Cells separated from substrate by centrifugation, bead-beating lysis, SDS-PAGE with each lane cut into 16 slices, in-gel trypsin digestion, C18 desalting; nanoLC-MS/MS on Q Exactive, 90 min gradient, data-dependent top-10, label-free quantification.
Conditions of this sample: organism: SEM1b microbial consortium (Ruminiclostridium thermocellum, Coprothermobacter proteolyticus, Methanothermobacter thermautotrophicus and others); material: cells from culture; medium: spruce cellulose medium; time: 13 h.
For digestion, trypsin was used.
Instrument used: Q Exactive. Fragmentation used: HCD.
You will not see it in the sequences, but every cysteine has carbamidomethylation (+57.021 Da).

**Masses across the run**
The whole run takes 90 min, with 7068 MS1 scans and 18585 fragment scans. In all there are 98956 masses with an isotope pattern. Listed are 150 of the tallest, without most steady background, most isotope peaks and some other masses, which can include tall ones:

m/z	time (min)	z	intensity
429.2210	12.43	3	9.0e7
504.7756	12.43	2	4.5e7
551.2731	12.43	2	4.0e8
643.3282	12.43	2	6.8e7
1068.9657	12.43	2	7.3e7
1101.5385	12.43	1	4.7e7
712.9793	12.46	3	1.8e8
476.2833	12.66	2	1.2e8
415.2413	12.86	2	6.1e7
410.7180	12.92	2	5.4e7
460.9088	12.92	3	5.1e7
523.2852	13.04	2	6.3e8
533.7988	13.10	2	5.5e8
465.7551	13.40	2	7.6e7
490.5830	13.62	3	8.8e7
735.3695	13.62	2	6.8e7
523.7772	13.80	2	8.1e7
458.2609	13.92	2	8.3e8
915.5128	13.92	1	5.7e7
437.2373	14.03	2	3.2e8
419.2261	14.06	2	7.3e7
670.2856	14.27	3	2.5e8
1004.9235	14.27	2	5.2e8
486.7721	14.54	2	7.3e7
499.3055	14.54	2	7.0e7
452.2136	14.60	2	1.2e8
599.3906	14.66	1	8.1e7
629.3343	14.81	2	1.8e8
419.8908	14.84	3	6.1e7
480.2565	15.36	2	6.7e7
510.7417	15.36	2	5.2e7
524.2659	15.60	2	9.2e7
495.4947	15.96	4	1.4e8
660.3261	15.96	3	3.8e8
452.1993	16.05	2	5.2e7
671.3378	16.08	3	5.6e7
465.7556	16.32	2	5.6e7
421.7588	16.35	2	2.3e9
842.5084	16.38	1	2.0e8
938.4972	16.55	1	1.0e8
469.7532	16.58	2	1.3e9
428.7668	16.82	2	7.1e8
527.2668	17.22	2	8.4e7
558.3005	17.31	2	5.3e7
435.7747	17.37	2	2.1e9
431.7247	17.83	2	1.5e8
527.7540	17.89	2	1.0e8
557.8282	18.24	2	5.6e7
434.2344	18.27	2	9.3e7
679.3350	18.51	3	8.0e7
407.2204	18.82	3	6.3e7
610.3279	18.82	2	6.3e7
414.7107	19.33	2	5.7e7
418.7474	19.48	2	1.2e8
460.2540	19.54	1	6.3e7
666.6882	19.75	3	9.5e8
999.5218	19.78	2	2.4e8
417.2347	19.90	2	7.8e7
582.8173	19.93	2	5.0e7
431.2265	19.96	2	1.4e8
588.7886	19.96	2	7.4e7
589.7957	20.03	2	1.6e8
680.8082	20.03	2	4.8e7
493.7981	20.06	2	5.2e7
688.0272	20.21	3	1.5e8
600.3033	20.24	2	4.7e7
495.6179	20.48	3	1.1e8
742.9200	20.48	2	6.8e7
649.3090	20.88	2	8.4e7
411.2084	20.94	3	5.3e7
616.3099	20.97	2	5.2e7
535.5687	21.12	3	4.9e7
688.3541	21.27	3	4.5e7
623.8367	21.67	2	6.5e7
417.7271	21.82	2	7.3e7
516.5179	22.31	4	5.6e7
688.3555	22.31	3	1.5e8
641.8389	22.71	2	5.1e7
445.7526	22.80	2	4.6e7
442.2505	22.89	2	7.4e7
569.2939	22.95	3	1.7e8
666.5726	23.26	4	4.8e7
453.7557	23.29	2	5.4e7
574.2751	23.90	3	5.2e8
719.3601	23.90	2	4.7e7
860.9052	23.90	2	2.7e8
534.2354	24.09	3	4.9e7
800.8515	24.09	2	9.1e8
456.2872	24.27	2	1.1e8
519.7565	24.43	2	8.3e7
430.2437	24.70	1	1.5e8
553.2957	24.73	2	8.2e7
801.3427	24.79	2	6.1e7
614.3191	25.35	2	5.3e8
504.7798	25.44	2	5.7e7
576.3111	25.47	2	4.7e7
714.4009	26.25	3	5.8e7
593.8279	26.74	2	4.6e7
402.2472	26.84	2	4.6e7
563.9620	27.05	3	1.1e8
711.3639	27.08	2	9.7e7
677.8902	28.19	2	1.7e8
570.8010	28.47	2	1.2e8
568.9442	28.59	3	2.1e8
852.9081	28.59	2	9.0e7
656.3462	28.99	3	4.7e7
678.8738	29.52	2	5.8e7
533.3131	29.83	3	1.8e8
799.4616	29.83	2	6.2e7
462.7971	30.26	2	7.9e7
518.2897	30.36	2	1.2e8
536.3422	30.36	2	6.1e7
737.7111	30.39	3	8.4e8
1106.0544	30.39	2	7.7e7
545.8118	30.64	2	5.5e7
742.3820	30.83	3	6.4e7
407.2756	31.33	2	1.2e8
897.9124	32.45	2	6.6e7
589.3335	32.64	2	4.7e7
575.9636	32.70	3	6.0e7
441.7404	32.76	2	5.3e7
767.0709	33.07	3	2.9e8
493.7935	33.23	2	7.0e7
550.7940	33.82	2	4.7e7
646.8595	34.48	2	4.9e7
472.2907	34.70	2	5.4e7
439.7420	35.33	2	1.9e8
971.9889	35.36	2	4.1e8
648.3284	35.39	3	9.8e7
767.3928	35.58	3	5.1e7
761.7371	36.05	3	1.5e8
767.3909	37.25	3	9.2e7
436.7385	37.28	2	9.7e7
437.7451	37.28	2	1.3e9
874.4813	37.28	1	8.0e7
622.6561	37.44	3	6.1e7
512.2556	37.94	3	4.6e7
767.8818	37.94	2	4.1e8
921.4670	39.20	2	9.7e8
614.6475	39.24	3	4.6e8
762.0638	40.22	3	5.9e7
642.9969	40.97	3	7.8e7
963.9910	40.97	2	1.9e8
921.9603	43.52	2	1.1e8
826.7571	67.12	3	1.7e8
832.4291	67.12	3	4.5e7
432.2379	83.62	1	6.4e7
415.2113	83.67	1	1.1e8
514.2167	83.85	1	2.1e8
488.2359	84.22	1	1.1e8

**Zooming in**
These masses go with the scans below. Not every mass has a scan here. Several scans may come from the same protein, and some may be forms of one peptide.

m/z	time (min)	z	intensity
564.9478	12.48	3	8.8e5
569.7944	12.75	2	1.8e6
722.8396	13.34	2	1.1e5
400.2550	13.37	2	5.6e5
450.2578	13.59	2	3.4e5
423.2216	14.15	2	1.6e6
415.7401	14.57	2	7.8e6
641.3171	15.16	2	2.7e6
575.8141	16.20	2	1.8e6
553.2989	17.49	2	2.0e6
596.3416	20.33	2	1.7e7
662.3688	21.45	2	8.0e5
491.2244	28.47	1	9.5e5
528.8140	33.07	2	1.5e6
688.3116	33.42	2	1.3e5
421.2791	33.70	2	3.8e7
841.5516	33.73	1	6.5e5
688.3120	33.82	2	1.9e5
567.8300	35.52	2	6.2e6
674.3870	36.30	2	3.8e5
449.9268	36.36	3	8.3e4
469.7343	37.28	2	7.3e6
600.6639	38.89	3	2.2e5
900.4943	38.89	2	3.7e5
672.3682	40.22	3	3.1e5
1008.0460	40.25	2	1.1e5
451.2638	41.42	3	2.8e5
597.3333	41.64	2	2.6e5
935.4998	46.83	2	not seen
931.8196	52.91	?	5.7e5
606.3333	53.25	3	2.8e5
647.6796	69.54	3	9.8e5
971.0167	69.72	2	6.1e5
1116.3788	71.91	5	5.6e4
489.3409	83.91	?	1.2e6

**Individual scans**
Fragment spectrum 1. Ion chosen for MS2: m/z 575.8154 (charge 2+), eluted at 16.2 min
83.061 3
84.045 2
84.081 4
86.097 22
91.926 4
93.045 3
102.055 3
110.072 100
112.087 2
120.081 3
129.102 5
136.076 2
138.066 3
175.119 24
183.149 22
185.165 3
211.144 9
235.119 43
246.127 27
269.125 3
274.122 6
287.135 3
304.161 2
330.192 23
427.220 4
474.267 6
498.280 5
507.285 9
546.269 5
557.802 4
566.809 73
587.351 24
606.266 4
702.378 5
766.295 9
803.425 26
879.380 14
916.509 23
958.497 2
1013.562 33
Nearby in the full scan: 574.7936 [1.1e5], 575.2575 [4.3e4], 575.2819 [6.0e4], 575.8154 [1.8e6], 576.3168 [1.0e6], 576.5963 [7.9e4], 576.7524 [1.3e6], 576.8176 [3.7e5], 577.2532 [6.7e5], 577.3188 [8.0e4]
Interpretation: HPLTDIGIER
Match probability: 99%
Fragment ions: E-H2O immonium 84.045, L/I immonium 86.097, E immonium 102.055, H immonium 110.072, R-NH3 immonium 112.087, y1 175.119, internal PL-CO 183.149, internal PL 211.144, b2 235.119, y2-NH3 287.135, y2 304.161, b3-H2O 330.192, internal PLTD 427.220, y4 474.267, y9-H2O 2+ 498.280, y9 2+ 507.285, b5-H2O 546.269, precursor-H2O 2+ 566.809, y5 587.351, y6 702.378, y7 803.425, y8 916.509, b9-H2O 958.497, y9 1013.562

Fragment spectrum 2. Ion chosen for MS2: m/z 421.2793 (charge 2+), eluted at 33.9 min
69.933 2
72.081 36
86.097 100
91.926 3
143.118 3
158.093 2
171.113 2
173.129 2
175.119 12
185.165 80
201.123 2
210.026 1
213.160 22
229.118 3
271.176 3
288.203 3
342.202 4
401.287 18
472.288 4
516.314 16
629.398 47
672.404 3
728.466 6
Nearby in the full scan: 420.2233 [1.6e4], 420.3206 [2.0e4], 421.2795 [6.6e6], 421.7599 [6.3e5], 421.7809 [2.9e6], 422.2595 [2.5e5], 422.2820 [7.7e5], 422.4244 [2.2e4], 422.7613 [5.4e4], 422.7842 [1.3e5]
Interpretation: LVIDLIR
Match probability: 95%
Fragment ions: V immonium 72.081, L/I immonium 86.097, y1-NH3 158.093, y1 175.119, a2 185.165, internal ID-CO 201.123, b2 213.160, internal ID 229.118, y2-NH3 271.176, y2 288.203, internal IDL 342.202, y3 401.287, y4 516.314, y5 629.398, y6 728.466

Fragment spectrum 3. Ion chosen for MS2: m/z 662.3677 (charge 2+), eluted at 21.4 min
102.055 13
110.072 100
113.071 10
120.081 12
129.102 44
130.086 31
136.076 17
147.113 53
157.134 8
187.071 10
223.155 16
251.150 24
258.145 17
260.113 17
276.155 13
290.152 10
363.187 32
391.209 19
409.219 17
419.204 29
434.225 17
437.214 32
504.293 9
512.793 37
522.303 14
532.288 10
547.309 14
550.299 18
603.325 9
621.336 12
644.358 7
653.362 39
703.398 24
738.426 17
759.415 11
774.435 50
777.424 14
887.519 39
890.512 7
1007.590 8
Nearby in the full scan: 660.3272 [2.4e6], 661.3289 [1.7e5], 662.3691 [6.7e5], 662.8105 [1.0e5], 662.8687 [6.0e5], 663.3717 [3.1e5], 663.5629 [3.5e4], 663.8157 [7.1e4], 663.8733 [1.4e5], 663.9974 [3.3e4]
Interpretation: [Acetyl]-KEHLIAQVSEK
Match probability: 60%
Alternatives: K[Acetyl]ELHIAQVSEK (prob. 10%)
Fragment ions, assuming the first: E immonium 102.055, H immonium 110.072, y1-H2O 129.102, y1-NH3 130.086, y1 147.113, internal HL-CO 223.155, internal HL 251.150, y2-H2O 258.145, y2 276.155, y3 363.187, a3 409.219, b3-H2O 419.204, b3 437.214, y9 2+ 512.793, a4 522.303, b4-H2O 532.288, b4 550.299, precursor-H2O 2+ 653.362, y7 774.435, y8 887.519

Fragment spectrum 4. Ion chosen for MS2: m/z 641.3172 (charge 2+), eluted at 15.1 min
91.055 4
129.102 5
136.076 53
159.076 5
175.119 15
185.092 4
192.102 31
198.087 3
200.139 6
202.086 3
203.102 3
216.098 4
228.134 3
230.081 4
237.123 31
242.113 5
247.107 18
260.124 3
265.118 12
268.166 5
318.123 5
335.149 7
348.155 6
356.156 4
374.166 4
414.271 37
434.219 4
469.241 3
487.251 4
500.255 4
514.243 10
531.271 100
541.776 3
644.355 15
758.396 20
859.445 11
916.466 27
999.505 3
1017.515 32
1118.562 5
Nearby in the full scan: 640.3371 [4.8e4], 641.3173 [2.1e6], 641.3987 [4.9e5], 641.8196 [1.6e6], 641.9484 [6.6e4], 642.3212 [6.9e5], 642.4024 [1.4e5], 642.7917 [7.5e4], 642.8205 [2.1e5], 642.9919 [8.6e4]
Interpretation: YTTGTNIPVCR
Match probability: 99%
Fragment ions: Y immonium 136.076, internal TG 159.076, y1 175.119, internal TT-H2O 185.092, internal TN-H2O 198.087, internal NI-CO 200.139, internal TT 203.102, internal TN 216.098, internal NI 228.134, a2 237.123, internal TTG-H2O 242.113, b2-H2O 247.107, internal TTG 260.124, b2 265.118, y2-NH3 318.123, y2 335.149, b3-H2O 348.155, internal TGTN 374.166, y3 434.219, y9-H2O 2+ 500.255, y4-NH3 514.243, y4 531.271, y5 644.355, y6 758.396, y7 859.445, y8 916.466, y9-H2O 999.505, y9 1017.515, y10 1118.562

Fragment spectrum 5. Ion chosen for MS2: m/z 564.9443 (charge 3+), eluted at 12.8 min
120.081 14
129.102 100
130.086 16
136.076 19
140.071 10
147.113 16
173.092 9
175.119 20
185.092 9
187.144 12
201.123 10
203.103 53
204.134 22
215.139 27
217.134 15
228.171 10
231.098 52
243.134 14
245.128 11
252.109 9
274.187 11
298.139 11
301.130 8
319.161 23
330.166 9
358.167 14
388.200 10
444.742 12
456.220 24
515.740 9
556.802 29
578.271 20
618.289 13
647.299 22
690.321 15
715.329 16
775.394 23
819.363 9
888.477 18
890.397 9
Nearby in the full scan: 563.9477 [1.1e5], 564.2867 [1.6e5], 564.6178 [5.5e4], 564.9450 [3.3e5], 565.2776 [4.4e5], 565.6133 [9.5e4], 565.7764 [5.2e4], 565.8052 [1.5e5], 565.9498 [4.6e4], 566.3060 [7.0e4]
Interpretation: unidentified

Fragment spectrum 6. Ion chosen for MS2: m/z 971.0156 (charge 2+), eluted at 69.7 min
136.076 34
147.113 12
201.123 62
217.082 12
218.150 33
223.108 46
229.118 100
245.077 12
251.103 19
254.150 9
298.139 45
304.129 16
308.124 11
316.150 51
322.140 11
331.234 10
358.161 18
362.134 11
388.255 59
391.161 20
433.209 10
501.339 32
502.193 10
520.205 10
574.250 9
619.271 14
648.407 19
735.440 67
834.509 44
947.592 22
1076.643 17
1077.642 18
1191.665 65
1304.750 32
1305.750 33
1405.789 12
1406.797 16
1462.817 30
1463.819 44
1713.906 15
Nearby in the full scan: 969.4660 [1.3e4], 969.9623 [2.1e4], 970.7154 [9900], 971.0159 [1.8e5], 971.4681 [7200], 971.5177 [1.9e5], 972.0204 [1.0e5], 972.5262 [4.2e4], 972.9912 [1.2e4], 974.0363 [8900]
Interpretation: not identified

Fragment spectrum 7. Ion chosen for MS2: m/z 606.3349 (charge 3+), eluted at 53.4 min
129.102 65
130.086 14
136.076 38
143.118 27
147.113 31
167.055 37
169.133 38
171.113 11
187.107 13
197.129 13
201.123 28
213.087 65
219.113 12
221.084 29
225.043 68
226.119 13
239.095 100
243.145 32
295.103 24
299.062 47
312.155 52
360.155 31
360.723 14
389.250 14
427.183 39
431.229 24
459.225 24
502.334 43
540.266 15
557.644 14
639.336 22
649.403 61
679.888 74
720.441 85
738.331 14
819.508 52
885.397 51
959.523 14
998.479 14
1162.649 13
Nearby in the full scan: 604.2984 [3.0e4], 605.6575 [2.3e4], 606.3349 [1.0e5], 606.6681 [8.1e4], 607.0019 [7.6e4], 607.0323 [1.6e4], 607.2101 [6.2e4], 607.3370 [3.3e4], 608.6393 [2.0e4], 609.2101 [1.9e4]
Interpretation: FPDVPVDDLVAFLNKK
Match probability: 99%
Fragment ions: y1-H2O 129.102, y1-NH3 130.086, y1 147.113, internal PDV 312.155, b3 360.155, y6 2+ 360.723, y3 389.250, internal PVDD 427.183, a4 431.229, b4 459.225, y4 502.334, internal PVDDL 540.266, internal PVDDLV 639.336, y5 649.403, y12 2+ 679.888, y6 720.441, y7 819.508, b8 885.397, b9 998.479, y10 1162.649

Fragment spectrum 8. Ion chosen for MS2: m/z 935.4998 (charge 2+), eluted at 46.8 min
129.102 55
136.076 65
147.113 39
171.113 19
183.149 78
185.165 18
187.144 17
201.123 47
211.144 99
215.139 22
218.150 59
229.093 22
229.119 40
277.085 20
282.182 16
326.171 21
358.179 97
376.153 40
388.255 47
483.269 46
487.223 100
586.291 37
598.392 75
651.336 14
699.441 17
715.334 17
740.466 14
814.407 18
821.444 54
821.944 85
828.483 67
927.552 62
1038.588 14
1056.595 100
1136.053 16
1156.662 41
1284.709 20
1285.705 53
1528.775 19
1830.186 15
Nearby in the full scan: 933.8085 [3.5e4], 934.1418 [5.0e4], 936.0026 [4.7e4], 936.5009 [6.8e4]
Interpretation: DLPLM[Oxidation]DIEVETPLAVAK
Match probability: 99%
Fragment ions: y1-H2O 129.102, y1 147.113, internal AV 171.113, internal LP-CO 183.149, a2 201.123, internal LP 211.144, y2 218.150, b2 229.119, internal PLA 282.182, b3 326.171, internal PLM[Oxidation] 358.179, internal LM[Oxidation]D 376.153, y4 388.255, b5 586.291, y6 598.392, y7 699.441, internal PLM[Oxidation]DIE 715.334, b7 814.407, y15 2+ 821.444, y15 2+ iso1 821.944, y8 828.483, y9 927.552, y10-H2O 1038.588, y10 1056.595, y12 1284.709

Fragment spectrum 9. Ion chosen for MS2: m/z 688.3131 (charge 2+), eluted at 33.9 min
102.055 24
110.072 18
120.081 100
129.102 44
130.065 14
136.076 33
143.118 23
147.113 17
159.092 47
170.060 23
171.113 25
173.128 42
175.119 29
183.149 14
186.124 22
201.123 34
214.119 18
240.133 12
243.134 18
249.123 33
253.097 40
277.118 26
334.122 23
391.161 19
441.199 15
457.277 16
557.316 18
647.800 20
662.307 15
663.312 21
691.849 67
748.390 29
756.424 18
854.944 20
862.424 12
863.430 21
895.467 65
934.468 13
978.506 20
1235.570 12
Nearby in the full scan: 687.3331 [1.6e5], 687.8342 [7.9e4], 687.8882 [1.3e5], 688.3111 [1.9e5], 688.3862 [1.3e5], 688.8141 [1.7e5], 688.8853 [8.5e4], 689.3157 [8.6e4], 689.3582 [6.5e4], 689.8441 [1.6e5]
Interpretation: WM[Oxidation]M[Oxidation]PYFELAR
Match probability: 40%
Fragment ions: E immonium 102.055, F immonium 120.081, Y immonium 136.076, W immonium 159.092, y1 175.119, b2 334.122, y7 895.467, y8-CH4SO 978.506

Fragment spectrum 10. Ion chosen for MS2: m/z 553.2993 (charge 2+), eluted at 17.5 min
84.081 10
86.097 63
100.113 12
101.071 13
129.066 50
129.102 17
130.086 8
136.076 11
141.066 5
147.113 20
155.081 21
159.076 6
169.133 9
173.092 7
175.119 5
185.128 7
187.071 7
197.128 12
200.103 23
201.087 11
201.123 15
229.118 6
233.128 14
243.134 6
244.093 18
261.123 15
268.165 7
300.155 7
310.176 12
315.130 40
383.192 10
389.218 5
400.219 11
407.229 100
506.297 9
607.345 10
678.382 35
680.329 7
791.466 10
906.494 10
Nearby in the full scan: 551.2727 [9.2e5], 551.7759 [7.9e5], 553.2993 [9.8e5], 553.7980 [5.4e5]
Interpretation: AGADIATVPYK
Match probability: 99%
Fragment ions: K-NH3 immonium 84.081, L/I immonium 86.097, a2 101.071, b2 129.066, y1-H2O 129.102, y1-NH3 130.086, Y immonium 136.076, y1 147.113, internal AT-H2O 155.081, internal AD-CO 159.076, internal VP-CO 169.133, internal AT 173.092, internal IA 185.128, internal AD 187.071, internal VP 197.128, b3 200.103, internal TV 201.123, internal DI 229.118, internal PY-CO 233.128, internal GAD 244.093, internal PY 261.123, internal ADI 300.155, y2 310.176, b4 315.130, y3-H2O 389.218, y3 407.229, y4 506.297, y5 607.345, y6 678.382, y7 791.466, y8 906.494

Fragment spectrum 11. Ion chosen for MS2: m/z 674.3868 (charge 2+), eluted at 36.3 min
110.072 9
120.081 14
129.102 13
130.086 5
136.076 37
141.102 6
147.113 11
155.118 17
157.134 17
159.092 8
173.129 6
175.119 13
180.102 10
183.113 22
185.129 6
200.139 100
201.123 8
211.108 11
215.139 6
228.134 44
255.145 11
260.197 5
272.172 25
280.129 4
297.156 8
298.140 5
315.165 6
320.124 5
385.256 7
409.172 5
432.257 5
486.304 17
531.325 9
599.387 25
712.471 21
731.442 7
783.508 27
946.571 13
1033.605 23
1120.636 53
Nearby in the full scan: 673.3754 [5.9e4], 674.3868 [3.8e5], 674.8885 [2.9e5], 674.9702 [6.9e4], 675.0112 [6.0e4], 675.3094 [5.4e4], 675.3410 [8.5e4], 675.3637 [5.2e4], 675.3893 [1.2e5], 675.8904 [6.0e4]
Interpretation: NLSSYAIITIPR
Match probability: 99%
Fragment ions: Y immonium 136.076, internal AI-CO 157.134, internal LS-CO 173.129, y1 175.119, internal LS-H2O 183.113, internal AI 185.129, a2 200.139, internal LS 201.123, b2-NH3 211.108, internal IT 215.139, b2 228.134, y2-NH3 255.145, y2 272.172, b3-H2O 297.156, b3-NH3 298.140, b3 315.165, y3 385.256, internal SSYA 409.172, y4 486.304, y5 599.387, y6 712.471, y7 783.508, y8 946.571, y9 1033.605, y10 1120.636

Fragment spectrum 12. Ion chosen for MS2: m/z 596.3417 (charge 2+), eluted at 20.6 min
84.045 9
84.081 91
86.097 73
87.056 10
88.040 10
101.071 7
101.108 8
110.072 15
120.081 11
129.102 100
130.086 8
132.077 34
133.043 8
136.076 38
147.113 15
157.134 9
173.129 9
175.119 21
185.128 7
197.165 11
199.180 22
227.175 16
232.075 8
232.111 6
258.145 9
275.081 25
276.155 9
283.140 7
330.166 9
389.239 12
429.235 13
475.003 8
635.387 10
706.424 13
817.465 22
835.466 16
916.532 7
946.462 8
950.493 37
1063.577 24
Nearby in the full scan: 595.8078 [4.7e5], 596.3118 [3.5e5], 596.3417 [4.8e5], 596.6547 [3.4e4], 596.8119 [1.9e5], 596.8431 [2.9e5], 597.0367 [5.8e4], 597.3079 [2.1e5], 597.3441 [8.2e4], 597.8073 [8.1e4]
Interpretation: KLDEAYAILR
Match probability: 99%
Fragment ions: E-H2O immonium 84.045, K-NH3 immonium 84.081, L/I immonium 86.097, D immonium 88.040, a1 101.108, Y immonium 136.076, y1 175.119, y5 635.387, y6 706.424, y7 835.466, y8 950.493, y9 1063.577

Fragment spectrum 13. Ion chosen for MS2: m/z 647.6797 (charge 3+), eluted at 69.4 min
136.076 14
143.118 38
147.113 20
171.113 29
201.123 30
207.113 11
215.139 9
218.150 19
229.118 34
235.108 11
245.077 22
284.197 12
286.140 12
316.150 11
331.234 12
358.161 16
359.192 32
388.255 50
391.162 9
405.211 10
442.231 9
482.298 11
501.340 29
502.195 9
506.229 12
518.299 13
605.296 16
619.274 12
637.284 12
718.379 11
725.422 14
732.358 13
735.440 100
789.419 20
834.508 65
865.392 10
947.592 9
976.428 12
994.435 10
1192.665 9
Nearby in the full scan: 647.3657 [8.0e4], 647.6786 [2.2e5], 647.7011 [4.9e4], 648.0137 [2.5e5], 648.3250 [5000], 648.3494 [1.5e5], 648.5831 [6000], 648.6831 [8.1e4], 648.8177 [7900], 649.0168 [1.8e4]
Interpretation: no reliable match

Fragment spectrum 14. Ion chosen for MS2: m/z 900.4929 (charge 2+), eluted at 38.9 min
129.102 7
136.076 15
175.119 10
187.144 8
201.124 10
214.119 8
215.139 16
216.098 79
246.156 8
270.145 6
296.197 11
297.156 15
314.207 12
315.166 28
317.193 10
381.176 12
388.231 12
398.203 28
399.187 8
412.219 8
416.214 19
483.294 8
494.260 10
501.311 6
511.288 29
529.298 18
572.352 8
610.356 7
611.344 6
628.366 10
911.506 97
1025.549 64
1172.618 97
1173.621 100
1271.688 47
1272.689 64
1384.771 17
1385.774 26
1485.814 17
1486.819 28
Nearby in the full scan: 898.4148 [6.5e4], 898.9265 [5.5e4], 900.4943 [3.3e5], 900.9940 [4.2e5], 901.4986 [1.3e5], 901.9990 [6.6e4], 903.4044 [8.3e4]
Interpretation: TNVTLVFNPNQALAAAR
Match probability: 99%
Fragment ions: y1 175.119, internal TL-CO 187.144, internal VT 201.124, internal NV 214.119, internal TL 215.139, b2 216.098, y2 246.156, internal VTL-H2O 296.197, b3-H2O 297.156, internal VTL 314.207, b3 315.166, y3 317.193, y4 388.231, b4-H2O 398.203, b4-NH3 399.187, b4 416.214, y5 501.311, b5-H2O 511.288, b5 529.298, y6 572.352, b6-H2O 610.356, b6-NH3 611.344, b6 628.366, y9 911.506, y10 1025.549, y11 1172.618, y11 iso1 1173.621, y12 1271.688, y12 iso1 1272.689, y13 1384.771, y13 iso1 1385.774, y14 1485.814, y14 iso1 1486.819

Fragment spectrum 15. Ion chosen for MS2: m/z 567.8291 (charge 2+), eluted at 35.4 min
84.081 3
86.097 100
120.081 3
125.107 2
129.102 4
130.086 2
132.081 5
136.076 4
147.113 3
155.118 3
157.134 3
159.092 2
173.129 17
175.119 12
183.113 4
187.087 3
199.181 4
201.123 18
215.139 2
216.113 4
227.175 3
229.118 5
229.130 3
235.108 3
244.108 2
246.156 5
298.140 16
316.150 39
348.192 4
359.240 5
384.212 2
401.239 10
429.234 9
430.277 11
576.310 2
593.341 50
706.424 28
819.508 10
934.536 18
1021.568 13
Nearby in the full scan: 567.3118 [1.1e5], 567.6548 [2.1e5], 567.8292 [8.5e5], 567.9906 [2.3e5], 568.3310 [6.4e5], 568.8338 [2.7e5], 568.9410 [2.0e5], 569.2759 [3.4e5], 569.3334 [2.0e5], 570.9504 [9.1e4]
Interpretation: LSDLIYALAR
Match probability: 99%
Fragment ions: L/I immonium 86.097, Y immonium 136.076, a2 173.129, y1 175.119, b2-H2O 183.113, internal LI-CO 199.181, b2 201.123, internal LI 227.175, internal DL 229.118, y2-NH3 229.130, internal YA 235.108, y2 246.156, b3-H2O 298.140, b3 316.150, internal IYA 348.192, y3 359.240, a4 401.239, b4 429.234, y4 430.277, y5-NH3 576.310, y5 593.341, y6 706.424, y7 819.508, y8 934.536, y9 1021.568

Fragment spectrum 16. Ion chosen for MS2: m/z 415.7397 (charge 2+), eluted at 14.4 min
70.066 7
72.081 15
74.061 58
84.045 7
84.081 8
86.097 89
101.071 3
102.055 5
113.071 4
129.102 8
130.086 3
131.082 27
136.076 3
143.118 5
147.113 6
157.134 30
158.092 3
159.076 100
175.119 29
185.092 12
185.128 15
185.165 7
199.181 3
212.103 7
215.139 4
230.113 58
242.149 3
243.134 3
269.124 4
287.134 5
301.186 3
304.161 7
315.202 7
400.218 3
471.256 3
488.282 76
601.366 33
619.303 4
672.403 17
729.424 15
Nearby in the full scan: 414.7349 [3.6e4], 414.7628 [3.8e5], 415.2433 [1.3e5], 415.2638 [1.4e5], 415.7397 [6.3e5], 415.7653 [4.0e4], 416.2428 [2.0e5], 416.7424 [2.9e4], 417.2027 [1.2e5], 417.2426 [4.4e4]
Interpretation: TQINNIK
Match probability: 80%
Fragment ions: a1 74.061, Q-NH3 immonium 84.045, K-NH3 immonium 84.081, L/I immonium 86.097, Q immonium 101.071, y1-H2O 129.102, y1-NH3 130.086, y1 147.113, b2-H2O 212.103, b2 230.113, internal QI 242.149, y5 2+ 301.186, a3 315.202, y4-NH3 471.256, y4 488.282, y5 601.366, y6 729.424

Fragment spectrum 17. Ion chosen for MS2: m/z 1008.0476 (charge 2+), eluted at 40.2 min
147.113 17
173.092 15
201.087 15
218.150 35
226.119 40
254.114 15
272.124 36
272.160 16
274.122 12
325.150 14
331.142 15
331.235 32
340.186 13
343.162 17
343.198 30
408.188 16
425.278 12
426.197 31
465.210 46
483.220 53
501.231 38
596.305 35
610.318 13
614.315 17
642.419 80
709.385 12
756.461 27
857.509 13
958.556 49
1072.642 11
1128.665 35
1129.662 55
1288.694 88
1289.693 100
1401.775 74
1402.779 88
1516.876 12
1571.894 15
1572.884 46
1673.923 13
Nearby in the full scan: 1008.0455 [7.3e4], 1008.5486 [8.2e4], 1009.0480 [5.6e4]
Interpretation: EAAATGIICGITTNPTLIAK
Match probability: 99%
Fragment ions: y1 147.113, a2 173.092, b2 201.087, y2 218.150, b3-H2O 254.114, b3 272.124, internal TGI 272.160, internal IC 274.122, b4-H2O 325.150, internal ICG 331.142, y3 331.235, b4 343.162, internal ATGI 343.198, internal PTLI 425.278, b5-H2O 426.197, b6-H2O 483.220, b6 501.231, b7-H2O 596.305, b7 614.315, y6 642.419, b8-H2O 709.385, y7 756.461, y8 857.509, y9 958.556, y11 1128.665, y12 1288.694, y12 iso1 1289.693, y13 1401.775, y13 iso1 1402.779, y15 1571.894

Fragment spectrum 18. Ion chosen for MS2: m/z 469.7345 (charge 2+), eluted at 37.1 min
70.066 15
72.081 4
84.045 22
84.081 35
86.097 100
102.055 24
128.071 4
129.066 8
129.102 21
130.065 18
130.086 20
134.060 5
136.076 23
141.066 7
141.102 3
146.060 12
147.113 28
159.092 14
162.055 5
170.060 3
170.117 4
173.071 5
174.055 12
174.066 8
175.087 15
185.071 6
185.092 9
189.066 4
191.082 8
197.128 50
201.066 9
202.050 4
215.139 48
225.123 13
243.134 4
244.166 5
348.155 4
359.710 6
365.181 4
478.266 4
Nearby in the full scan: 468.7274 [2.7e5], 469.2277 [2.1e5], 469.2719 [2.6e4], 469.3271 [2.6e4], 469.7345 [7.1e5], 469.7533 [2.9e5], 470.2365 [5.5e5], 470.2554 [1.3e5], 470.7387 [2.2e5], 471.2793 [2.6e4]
Interpretation: not identified

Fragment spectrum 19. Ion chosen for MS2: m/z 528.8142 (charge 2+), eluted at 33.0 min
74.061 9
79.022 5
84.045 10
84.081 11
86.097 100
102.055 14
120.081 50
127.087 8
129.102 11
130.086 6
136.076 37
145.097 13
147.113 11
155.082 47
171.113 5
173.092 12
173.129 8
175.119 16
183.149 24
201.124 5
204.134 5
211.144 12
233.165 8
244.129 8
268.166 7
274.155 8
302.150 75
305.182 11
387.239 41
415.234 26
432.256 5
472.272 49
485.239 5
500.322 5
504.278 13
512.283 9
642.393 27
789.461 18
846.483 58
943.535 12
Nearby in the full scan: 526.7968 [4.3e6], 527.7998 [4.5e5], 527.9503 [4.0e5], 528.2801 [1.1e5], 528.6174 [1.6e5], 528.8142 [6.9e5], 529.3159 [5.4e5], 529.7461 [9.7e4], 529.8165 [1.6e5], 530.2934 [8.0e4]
Interpretation: LPGFLPSGLR
Match probability: 99%
Fragment ions: L/I immonium 86.097, F immonium 120.081, internal PG-CO 127.087, internal PG 155.082, internal GL 171.113, y1 175.119, a2 183.149, b2 211.144, b3 268.166, internal PGF 302.150, a4 387.239, b4 415.234, y4 432.256, y9 2+ 472.272, y5-NH3 512.283, y6 642.393, y7 789.461, y8 846.483, y9 943.535

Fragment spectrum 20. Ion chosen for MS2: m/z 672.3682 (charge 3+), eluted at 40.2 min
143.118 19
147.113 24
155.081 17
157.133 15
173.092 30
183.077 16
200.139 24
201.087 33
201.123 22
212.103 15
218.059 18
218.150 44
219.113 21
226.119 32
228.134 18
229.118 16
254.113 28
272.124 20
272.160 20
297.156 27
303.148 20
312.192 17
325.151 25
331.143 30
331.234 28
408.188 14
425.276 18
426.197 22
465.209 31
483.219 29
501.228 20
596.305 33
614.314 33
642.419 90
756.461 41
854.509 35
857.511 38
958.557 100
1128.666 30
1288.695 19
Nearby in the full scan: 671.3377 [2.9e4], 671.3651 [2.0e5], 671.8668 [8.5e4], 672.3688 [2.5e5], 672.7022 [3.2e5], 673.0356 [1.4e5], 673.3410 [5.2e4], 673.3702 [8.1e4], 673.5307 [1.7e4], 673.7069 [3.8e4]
The same neutral mass as scan 17, in a different charge state and at about the same time. Shared peaks include scan 17's y2, y3, y6, y7, y8, y9, y11 and y12.
Interpretation: EAAATGIICGITTNPTLIAK
Match probability: 99%
Fragment ions: y1 147.113, a2 173.092, b2-H2O 183.077, y2-H2O 200.139, b2 201.087, y2-NH3 201.123, internal NP 212.103, internal CG 218.059, y2 218.150, b3-H2O 254.113, b3 272.124, internal TGI 272.160, internal PTL 312.192, b4-H2O 325.151, internal ICG 331.143, y3 331.234, internal PTLI 425.276, b5-H2O 426.197, b6-H2O 483.219, b6 501.228, b7-H2O 596.305, b7 614.314, y6 642.419, y7 756.461, y8 857.511, y9 958.557, y11 1128.666, y12 1288.695

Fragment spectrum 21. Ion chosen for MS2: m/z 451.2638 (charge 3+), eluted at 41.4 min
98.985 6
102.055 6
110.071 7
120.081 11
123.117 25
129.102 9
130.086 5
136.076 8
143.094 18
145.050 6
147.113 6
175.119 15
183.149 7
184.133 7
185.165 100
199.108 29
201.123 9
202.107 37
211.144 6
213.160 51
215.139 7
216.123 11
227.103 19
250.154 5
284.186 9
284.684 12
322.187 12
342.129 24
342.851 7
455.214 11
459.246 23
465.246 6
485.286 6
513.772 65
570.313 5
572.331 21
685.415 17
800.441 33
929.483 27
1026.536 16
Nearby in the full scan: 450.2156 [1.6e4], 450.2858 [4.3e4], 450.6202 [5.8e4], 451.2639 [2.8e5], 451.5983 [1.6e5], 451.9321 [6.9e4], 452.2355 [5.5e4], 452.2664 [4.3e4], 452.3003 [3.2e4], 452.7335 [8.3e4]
Interpretation: IVLPEDLLHFR
Match probability: 99%
Fragment ions: E immonium 102.055, H immonium 110.071, F immonium 120.081, y1 175.119, internal LP-CO 183.149, a2 185.165, internal PE-CO 199.108, internal LP 211.144, b2 213.160, internal PE 227.103, y2 322.187, internal PED 342.129, y8 3+ 342.851, internal LPED 455.214, y3 459.246, y7 2+ 465.246, y8 2+ 513.772, y9 2+ 570.313, y4 572.331, y5 685.415, y6 800.441, y7 929.483, y8 1026.536

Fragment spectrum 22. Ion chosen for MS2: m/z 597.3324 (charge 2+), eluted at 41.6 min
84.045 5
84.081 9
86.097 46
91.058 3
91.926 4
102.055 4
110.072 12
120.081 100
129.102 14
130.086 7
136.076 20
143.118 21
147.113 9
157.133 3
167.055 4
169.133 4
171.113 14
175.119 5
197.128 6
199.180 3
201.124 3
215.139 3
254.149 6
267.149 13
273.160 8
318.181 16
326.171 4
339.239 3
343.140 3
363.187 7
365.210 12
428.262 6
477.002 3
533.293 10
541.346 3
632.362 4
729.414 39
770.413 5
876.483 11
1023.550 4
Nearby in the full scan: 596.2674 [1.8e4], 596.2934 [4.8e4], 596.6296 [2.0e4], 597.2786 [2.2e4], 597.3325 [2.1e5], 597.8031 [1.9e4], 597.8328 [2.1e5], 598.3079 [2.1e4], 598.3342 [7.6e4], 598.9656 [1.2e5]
Interpretation: GLFFPVGLSEK
Match probability: 99%
Fragment ions: E-H2O immonium 84.045, K-NH3 immonium 84.081, L/I immonium 86.097, E immonium 102.055, F immonium 120.081, y1-H2O 129.102, y1-NH3 130.086, a2 143.118, y1 147.113, internal PV-CO 169.133, b2 171.113, internal PV 197.128, internal LS 201.124, internal PVG 254.149, y5 2+ 267.149, b3 318.181, y3 363.187, y7 2+ 365.210, y5 533.293, y6 632.362, y7 729.414, y8 876.483, y9 1023.550

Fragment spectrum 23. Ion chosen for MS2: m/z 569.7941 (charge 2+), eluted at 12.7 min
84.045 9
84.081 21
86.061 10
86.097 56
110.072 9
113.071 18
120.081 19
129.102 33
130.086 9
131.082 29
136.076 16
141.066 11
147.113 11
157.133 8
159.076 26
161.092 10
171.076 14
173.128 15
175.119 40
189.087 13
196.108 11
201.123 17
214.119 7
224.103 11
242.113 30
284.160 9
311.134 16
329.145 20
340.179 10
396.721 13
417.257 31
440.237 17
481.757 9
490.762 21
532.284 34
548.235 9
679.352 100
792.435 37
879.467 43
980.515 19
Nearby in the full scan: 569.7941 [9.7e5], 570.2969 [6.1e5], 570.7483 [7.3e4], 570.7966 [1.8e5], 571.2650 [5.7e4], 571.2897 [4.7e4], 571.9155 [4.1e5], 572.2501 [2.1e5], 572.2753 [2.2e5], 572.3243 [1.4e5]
Interpretation: GTTSLFDNKR
Match probability: 90%
Fragment ions: K-NH3 immonium 84.081, L/I immonium 86.097, F immonium 120.081, a2 131.082, b2-H2O 141.066, b2 159.076, internal TS-CO 161.092, internal TS-H2O 171.076, internal SL-CO 173.128, y1 175.119, internal TS 189.087, internal SL 201.123, b3-H2O 242.113, b4-H2O 329.145, y5 2+ 340.179, y6 2+ 396.721, y3 417.257, y7 2+ 440.237, y8-H2O 2+ 481.757, y8 2+ 490.762, y4 532.284, y5 679.352, y6 792.435, y7 879.467, y8 980.515

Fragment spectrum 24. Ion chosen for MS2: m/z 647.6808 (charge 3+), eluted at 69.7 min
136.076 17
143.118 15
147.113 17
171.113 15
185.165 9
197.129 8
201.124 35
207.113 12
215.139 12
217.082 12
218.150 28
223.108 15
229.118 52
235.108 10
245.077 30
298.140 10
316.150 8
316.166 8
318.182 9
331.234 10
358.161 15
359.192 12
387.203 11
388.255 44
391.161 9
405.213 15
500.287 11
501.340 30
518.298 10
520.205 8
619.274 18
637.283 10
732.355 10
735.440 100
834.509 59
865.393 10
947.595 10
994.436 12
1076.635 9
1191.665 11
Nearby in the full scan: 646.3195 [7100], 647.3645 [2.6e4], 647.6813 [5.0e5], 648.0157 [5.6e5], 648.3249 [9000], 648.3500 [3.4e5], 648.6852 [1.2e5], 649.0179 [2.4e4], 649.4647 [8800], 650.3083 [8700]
Interpretation: unidentified

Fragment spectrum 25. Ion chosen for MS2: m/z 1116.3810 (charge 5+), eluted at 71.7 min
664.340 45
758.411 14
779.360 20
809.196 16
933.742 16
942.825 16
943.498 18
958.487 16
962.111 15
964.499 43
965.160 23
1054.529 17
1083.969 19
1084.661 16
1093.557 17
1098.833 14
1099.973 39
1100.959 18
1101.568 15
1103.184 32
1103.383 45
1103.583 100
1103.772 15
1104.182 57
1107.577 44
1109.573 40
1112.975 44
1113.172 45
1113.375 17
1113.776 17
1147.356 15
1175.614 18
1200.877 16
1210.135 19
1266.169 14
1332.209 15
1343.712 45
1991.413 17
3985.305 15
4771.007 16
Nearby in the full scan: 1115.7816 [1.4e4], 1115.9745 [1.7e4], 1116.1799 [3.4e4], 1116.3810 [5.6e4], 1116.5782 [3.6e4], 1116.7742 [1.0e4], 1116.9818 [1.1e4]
Interpretation: no confident match

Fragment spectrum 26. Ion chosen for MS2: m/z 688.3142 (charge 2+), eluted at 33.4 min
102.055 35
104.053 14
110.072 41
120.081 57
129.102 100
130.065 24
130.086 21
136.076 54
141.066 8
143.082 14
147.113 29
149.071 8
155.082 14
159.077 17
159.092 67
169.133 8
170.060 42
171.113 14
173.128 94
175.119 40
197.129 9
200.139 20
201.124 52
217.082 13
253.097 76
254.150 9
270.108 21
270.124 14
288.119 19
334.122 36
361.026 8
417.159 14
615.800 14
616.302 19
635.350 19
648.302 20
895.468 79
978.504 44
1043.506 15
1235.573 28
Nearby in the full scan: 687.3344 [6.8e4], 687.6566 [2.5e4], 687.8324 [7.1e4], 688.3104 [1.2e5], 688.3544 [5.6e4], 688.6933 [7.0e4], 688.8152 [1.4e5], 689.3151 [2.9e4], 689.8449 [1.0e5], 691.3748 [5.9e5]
Interpretation: WM[Oxidation]M[Oxidation]PYFELAR
Match probability: 70%
Fragment ions: E immonium 102.055, M immonium 104.053, F immonium 120.081, Y immonium 136.076, W immonium 159.092, y1 175.119, b2-CH4SO 270.124, b2 334.122, b3-CH4SO 417.159, y5 635.350, y7 895.468, y8-CH4SO 978.504

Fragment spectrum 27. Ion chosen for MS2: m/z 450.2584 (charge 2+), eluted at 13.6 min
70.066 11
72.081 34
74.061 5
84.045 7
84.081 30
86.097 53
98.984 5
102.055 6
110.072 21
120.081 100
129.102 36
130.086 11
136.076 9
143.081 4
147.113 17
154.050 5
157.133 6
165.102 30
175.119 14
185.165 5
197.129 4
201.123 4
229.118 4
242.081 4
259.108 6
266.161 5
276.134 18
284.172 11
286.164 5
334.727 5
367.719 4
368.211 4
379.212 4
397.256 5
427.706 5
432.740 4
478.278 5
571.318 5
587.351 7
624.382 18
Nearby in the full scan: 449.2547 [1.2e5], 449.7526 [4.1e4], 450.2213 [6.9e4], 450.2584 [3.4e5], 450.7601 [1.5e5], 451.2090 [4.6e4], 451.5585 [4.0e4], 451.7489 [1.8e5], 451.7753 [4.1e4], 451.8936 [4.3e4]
Interpretation: FQVQLHK
Match probability: 95%
Fragment ions: V immonium 72.081, Q-NH3 immonium 84.045, K-NH3 immonium 84.081, L/I immonium 86.097, H immonium 110.072, F immonium 120.081, y1-H2O 129.102, y1-NH3 130.086, y1 147.113, b2-NH3 259.108, y2-H2O 266.161, b2 276.134, y2 284.172, y6-NH3 2+ 368.211, y3 397.256, internal VQLH 478.278, y5 624.382

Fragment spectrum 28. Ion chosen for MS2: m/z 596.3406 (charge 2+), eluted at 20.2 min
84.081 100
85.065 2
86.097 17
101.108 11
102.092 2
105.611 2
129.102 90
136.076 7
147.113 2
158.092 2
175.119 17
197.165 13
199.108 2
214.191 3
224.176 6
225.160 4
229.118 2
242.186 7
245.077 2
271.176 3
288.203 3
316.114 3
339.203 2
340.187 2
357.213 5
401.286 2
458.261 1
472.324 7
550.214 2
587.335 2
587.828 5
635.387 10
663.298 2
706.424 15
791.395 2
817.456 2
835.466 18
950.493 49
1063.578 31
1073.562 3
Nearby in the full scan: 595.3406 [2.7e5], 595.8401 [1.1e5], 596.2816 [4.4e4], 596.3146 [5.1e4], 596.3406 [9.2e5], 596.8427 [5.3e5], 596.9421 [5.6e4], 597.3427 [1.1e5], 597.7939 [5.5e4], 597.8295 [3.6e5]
Same precursor as scan 12 and at about the same time. Shared peaks include that scan's y1, y5, y6, y7, y8 and y9.
Interpretation: KLDEAYAILR
Match probability: 99%
Fragment ions: K-NH3 immonium 84.081, L/I immonium 86.097, a1 101.108, Y immonium 136.076, y1-NH3 158.092, y1 175.119, a2 214.191, b2-H2O 224.176, b2-NH3 225.160, internal LD 229.118, b2 242.186, internal DE 245.077, y2-NH3 271.176, y2 288.203, internal DEA 316.114, b3-H2O 339.203, b3-NH3 340.187, b3 357.213, y3 401.286, y4 472.324, precursor-H2O 2+ 587.335, precursor-NH3 2+ 587.828, y5 635.387, y6 706.424, b7 791.395, y7-H2O 817.456, y7 835.466, y8 950.493, y9 1063.578

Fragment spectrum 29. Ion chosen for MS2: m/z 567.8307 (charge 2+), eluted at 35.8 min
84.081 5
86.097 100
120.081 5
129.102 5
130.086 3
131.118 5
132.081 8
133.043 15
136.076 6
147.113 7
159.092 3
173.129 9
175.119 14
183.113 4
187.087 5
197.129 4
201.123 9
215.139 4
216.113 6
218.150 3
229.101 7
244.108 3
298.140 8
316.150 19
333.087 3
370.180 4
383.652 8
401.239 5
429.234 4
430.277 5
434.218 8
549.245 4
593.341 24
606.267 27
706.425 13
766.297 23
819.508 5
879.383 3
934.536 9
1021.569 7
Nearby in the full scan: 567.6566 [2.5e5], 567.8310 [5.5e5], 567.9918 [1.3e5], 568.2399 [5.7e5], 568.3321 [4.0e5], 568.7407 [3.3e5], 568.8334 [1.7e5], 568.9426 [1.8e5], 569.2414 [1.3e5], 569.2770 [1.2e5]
The same precursor as scan 15 and at about the same time. Shared peaks include scan 15's b4, y1, y4, y5, y6, y7, y8 and y9.
Interpretation: LSDLIYALAR
Match probability: 99%
Fragment ions: L/I immonium 86.097, Y immonium 136.076, a2 173.129, y1 175.119, b2-H2O 183.113, b2 201.123, b3-H2O 298.140, b3 316.150, a4 401.239, b4 429.234, y4 430.277, y5 593.341, y6 706.425, y7 819.508, y8 934.536, y9 1021.569

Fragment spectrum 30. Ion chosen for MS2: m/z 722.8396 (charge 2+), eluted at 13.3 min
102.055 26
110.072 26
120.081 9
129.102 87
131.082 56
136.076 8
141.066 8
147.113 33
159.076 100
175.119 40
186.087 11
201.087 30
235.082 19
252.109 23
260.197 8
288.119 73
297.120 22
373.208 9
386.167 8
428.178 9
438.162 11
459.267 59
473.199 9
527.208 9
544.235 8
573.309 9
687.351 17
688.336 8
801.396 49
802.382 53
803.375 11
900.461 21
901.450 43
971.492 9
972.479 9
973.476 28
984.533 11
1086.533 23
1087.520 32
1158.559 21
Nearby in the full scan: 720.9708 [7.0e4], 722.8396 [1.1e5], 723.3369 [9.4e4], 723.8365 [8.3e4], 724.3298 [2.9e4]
Interpretation: SAEANAVN[Deamidated]NNGLNR
Match probability: 50%
Alternatives: SAEANAVNNN[Deamidated]GLNR (prob. 35%); SAEANAVNN[Deamidated]NGLNR (prob. 10%)
These differ only in where the modification sits.
Fragment ions, assuming the first: E immonium 102.055, a2 131.082, b2-H2O 141.066, b2 159.076, y1 175.119, internal AN 186.087, internal AE 201.087, b3 288.119, internal AEAN 386.167, y4 459.267, b5 473.199, b6-NH3 527.208, b6 544.235, y5 573.309, y6 687.351, y7 802.382, y8 901.450, y9 972.479, y10 1086.533

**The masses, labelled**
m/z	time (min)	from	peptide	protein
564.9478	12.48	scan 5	unknown	-
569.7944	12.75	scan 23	GTTSLFDNKR	Corrinoid adenosyltransferase (A0A1H2XLF7)
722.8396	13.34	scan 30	SAEANAVN[Deamidated]NNGLNR (site uncertain)	rplV
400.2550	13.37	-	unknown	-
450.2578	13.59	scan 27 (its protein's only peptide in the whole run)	FQVQLHK	queE (rests on one peptide)
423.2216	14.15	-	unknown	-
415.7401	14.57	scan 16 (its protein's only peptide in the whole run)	TQINNIK (uncertain)	smc, if the peptide is right (rests on one peptide)
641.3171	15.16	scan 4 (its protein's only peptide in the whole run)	YTTGTNIPVCR	ssb2 (rests on one peptide)
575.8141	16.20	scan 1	HPLTDIGIER	tal
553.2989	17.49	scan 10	AGADIATVPYK	tal
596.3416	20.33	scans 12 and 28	KLDEAYAILR	rplV
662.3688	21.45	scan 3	[Acetyl]-KEHLIAQVSEK (uncertain)	-
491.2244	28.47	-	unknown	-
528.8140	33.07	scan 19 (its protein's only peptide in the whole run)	LPGFLPSGLR	YheB (F4LW79) (rests on one peptide)
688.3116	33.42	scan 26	WM[Oxidation]M[Oxidation]PYFELAR (uncertain)	pspC, if the peptide is right
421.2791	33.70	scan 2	LVIDLIR	rplV
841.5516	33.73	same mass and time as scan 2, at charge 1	LVIDLIR	rplV
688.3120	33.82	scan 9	WM[Oxidation]M[Oxidation]PYFELAR (only a guess)	pspC, if the peptide is right
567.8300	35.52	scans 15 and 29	LSDLIYALAR	Corrinoid adenosyltransferase (A0A1H2XLF7)
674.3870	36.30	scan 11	NLSSYAIITIPR	pspC
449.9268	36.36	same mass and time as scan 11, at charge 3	NLSSYAIITIPR	pspC
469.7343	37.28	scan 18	unknown	-
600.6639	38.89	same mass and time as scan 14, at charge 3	TNVTLVFNPNQALAAAR	tal
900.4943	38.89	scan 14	TNVTLVFNPNQALAAAR	tal
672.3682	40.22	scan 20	EAAATGIICGITTNPTLIAK	tal
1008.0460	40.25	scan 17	EAAATGIICGITTNPTLIAK	tal
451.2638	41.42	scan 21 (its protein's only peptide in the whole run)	IVLPEDLLHFR	Putative transketolase (B5Y7K6) (rests on one peptide)
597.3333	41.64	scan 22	GLFFPVGLSEK	DUF5673 domain-containing protein (A3DIU5)
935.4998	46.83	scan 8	DLPLM[Oxidation]DIEVETPLAVAK	upp
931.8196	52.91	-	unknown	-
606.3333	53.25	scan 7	FPDVPVDDLVAFLNKK	DUF5673 domain-containing protein (A3DIU5)
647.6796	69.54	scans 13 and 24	unknown	-
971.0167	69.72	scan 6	unknown	-
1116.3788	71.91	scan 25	unknown	-
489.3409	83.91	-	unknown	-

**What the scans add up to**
- Scans 1, 10, 14, 17 and 20: 4 peptides of Probable transaldolase (tal, F4LRR7, Tepidanaerobacter acetatoxydans). These scans cover residues 15-34, 104-120, 177-187 and 195-204 of its 215 residues.
- Scans 2, 12, 28 and 30: 3 peptides of Large ribosomal subunit protein uL22 (rplV, L7VMZ2, Thermoclostridium stercorarium). These scans cover residues 61-67, 70-79 and 95-108 of its 153 residues.
- Scans 7 and 22: 2 peptides of DUF5673 domain-containing protein (Cthe_2675, A3DIU5, Acetivibrio thermocellus). These scans cover residues 143-153 and 200-215 of its 222 residues.
- Scans 15, 23 and 29: 2 peptides of Corrinoid adenosyltransferase (SAMN05660923_01478, A0A1H2XLF7, Tepidimicrobium xylanilyticum). These scans cover residues 11-20 and 154-163 of its 176 residues.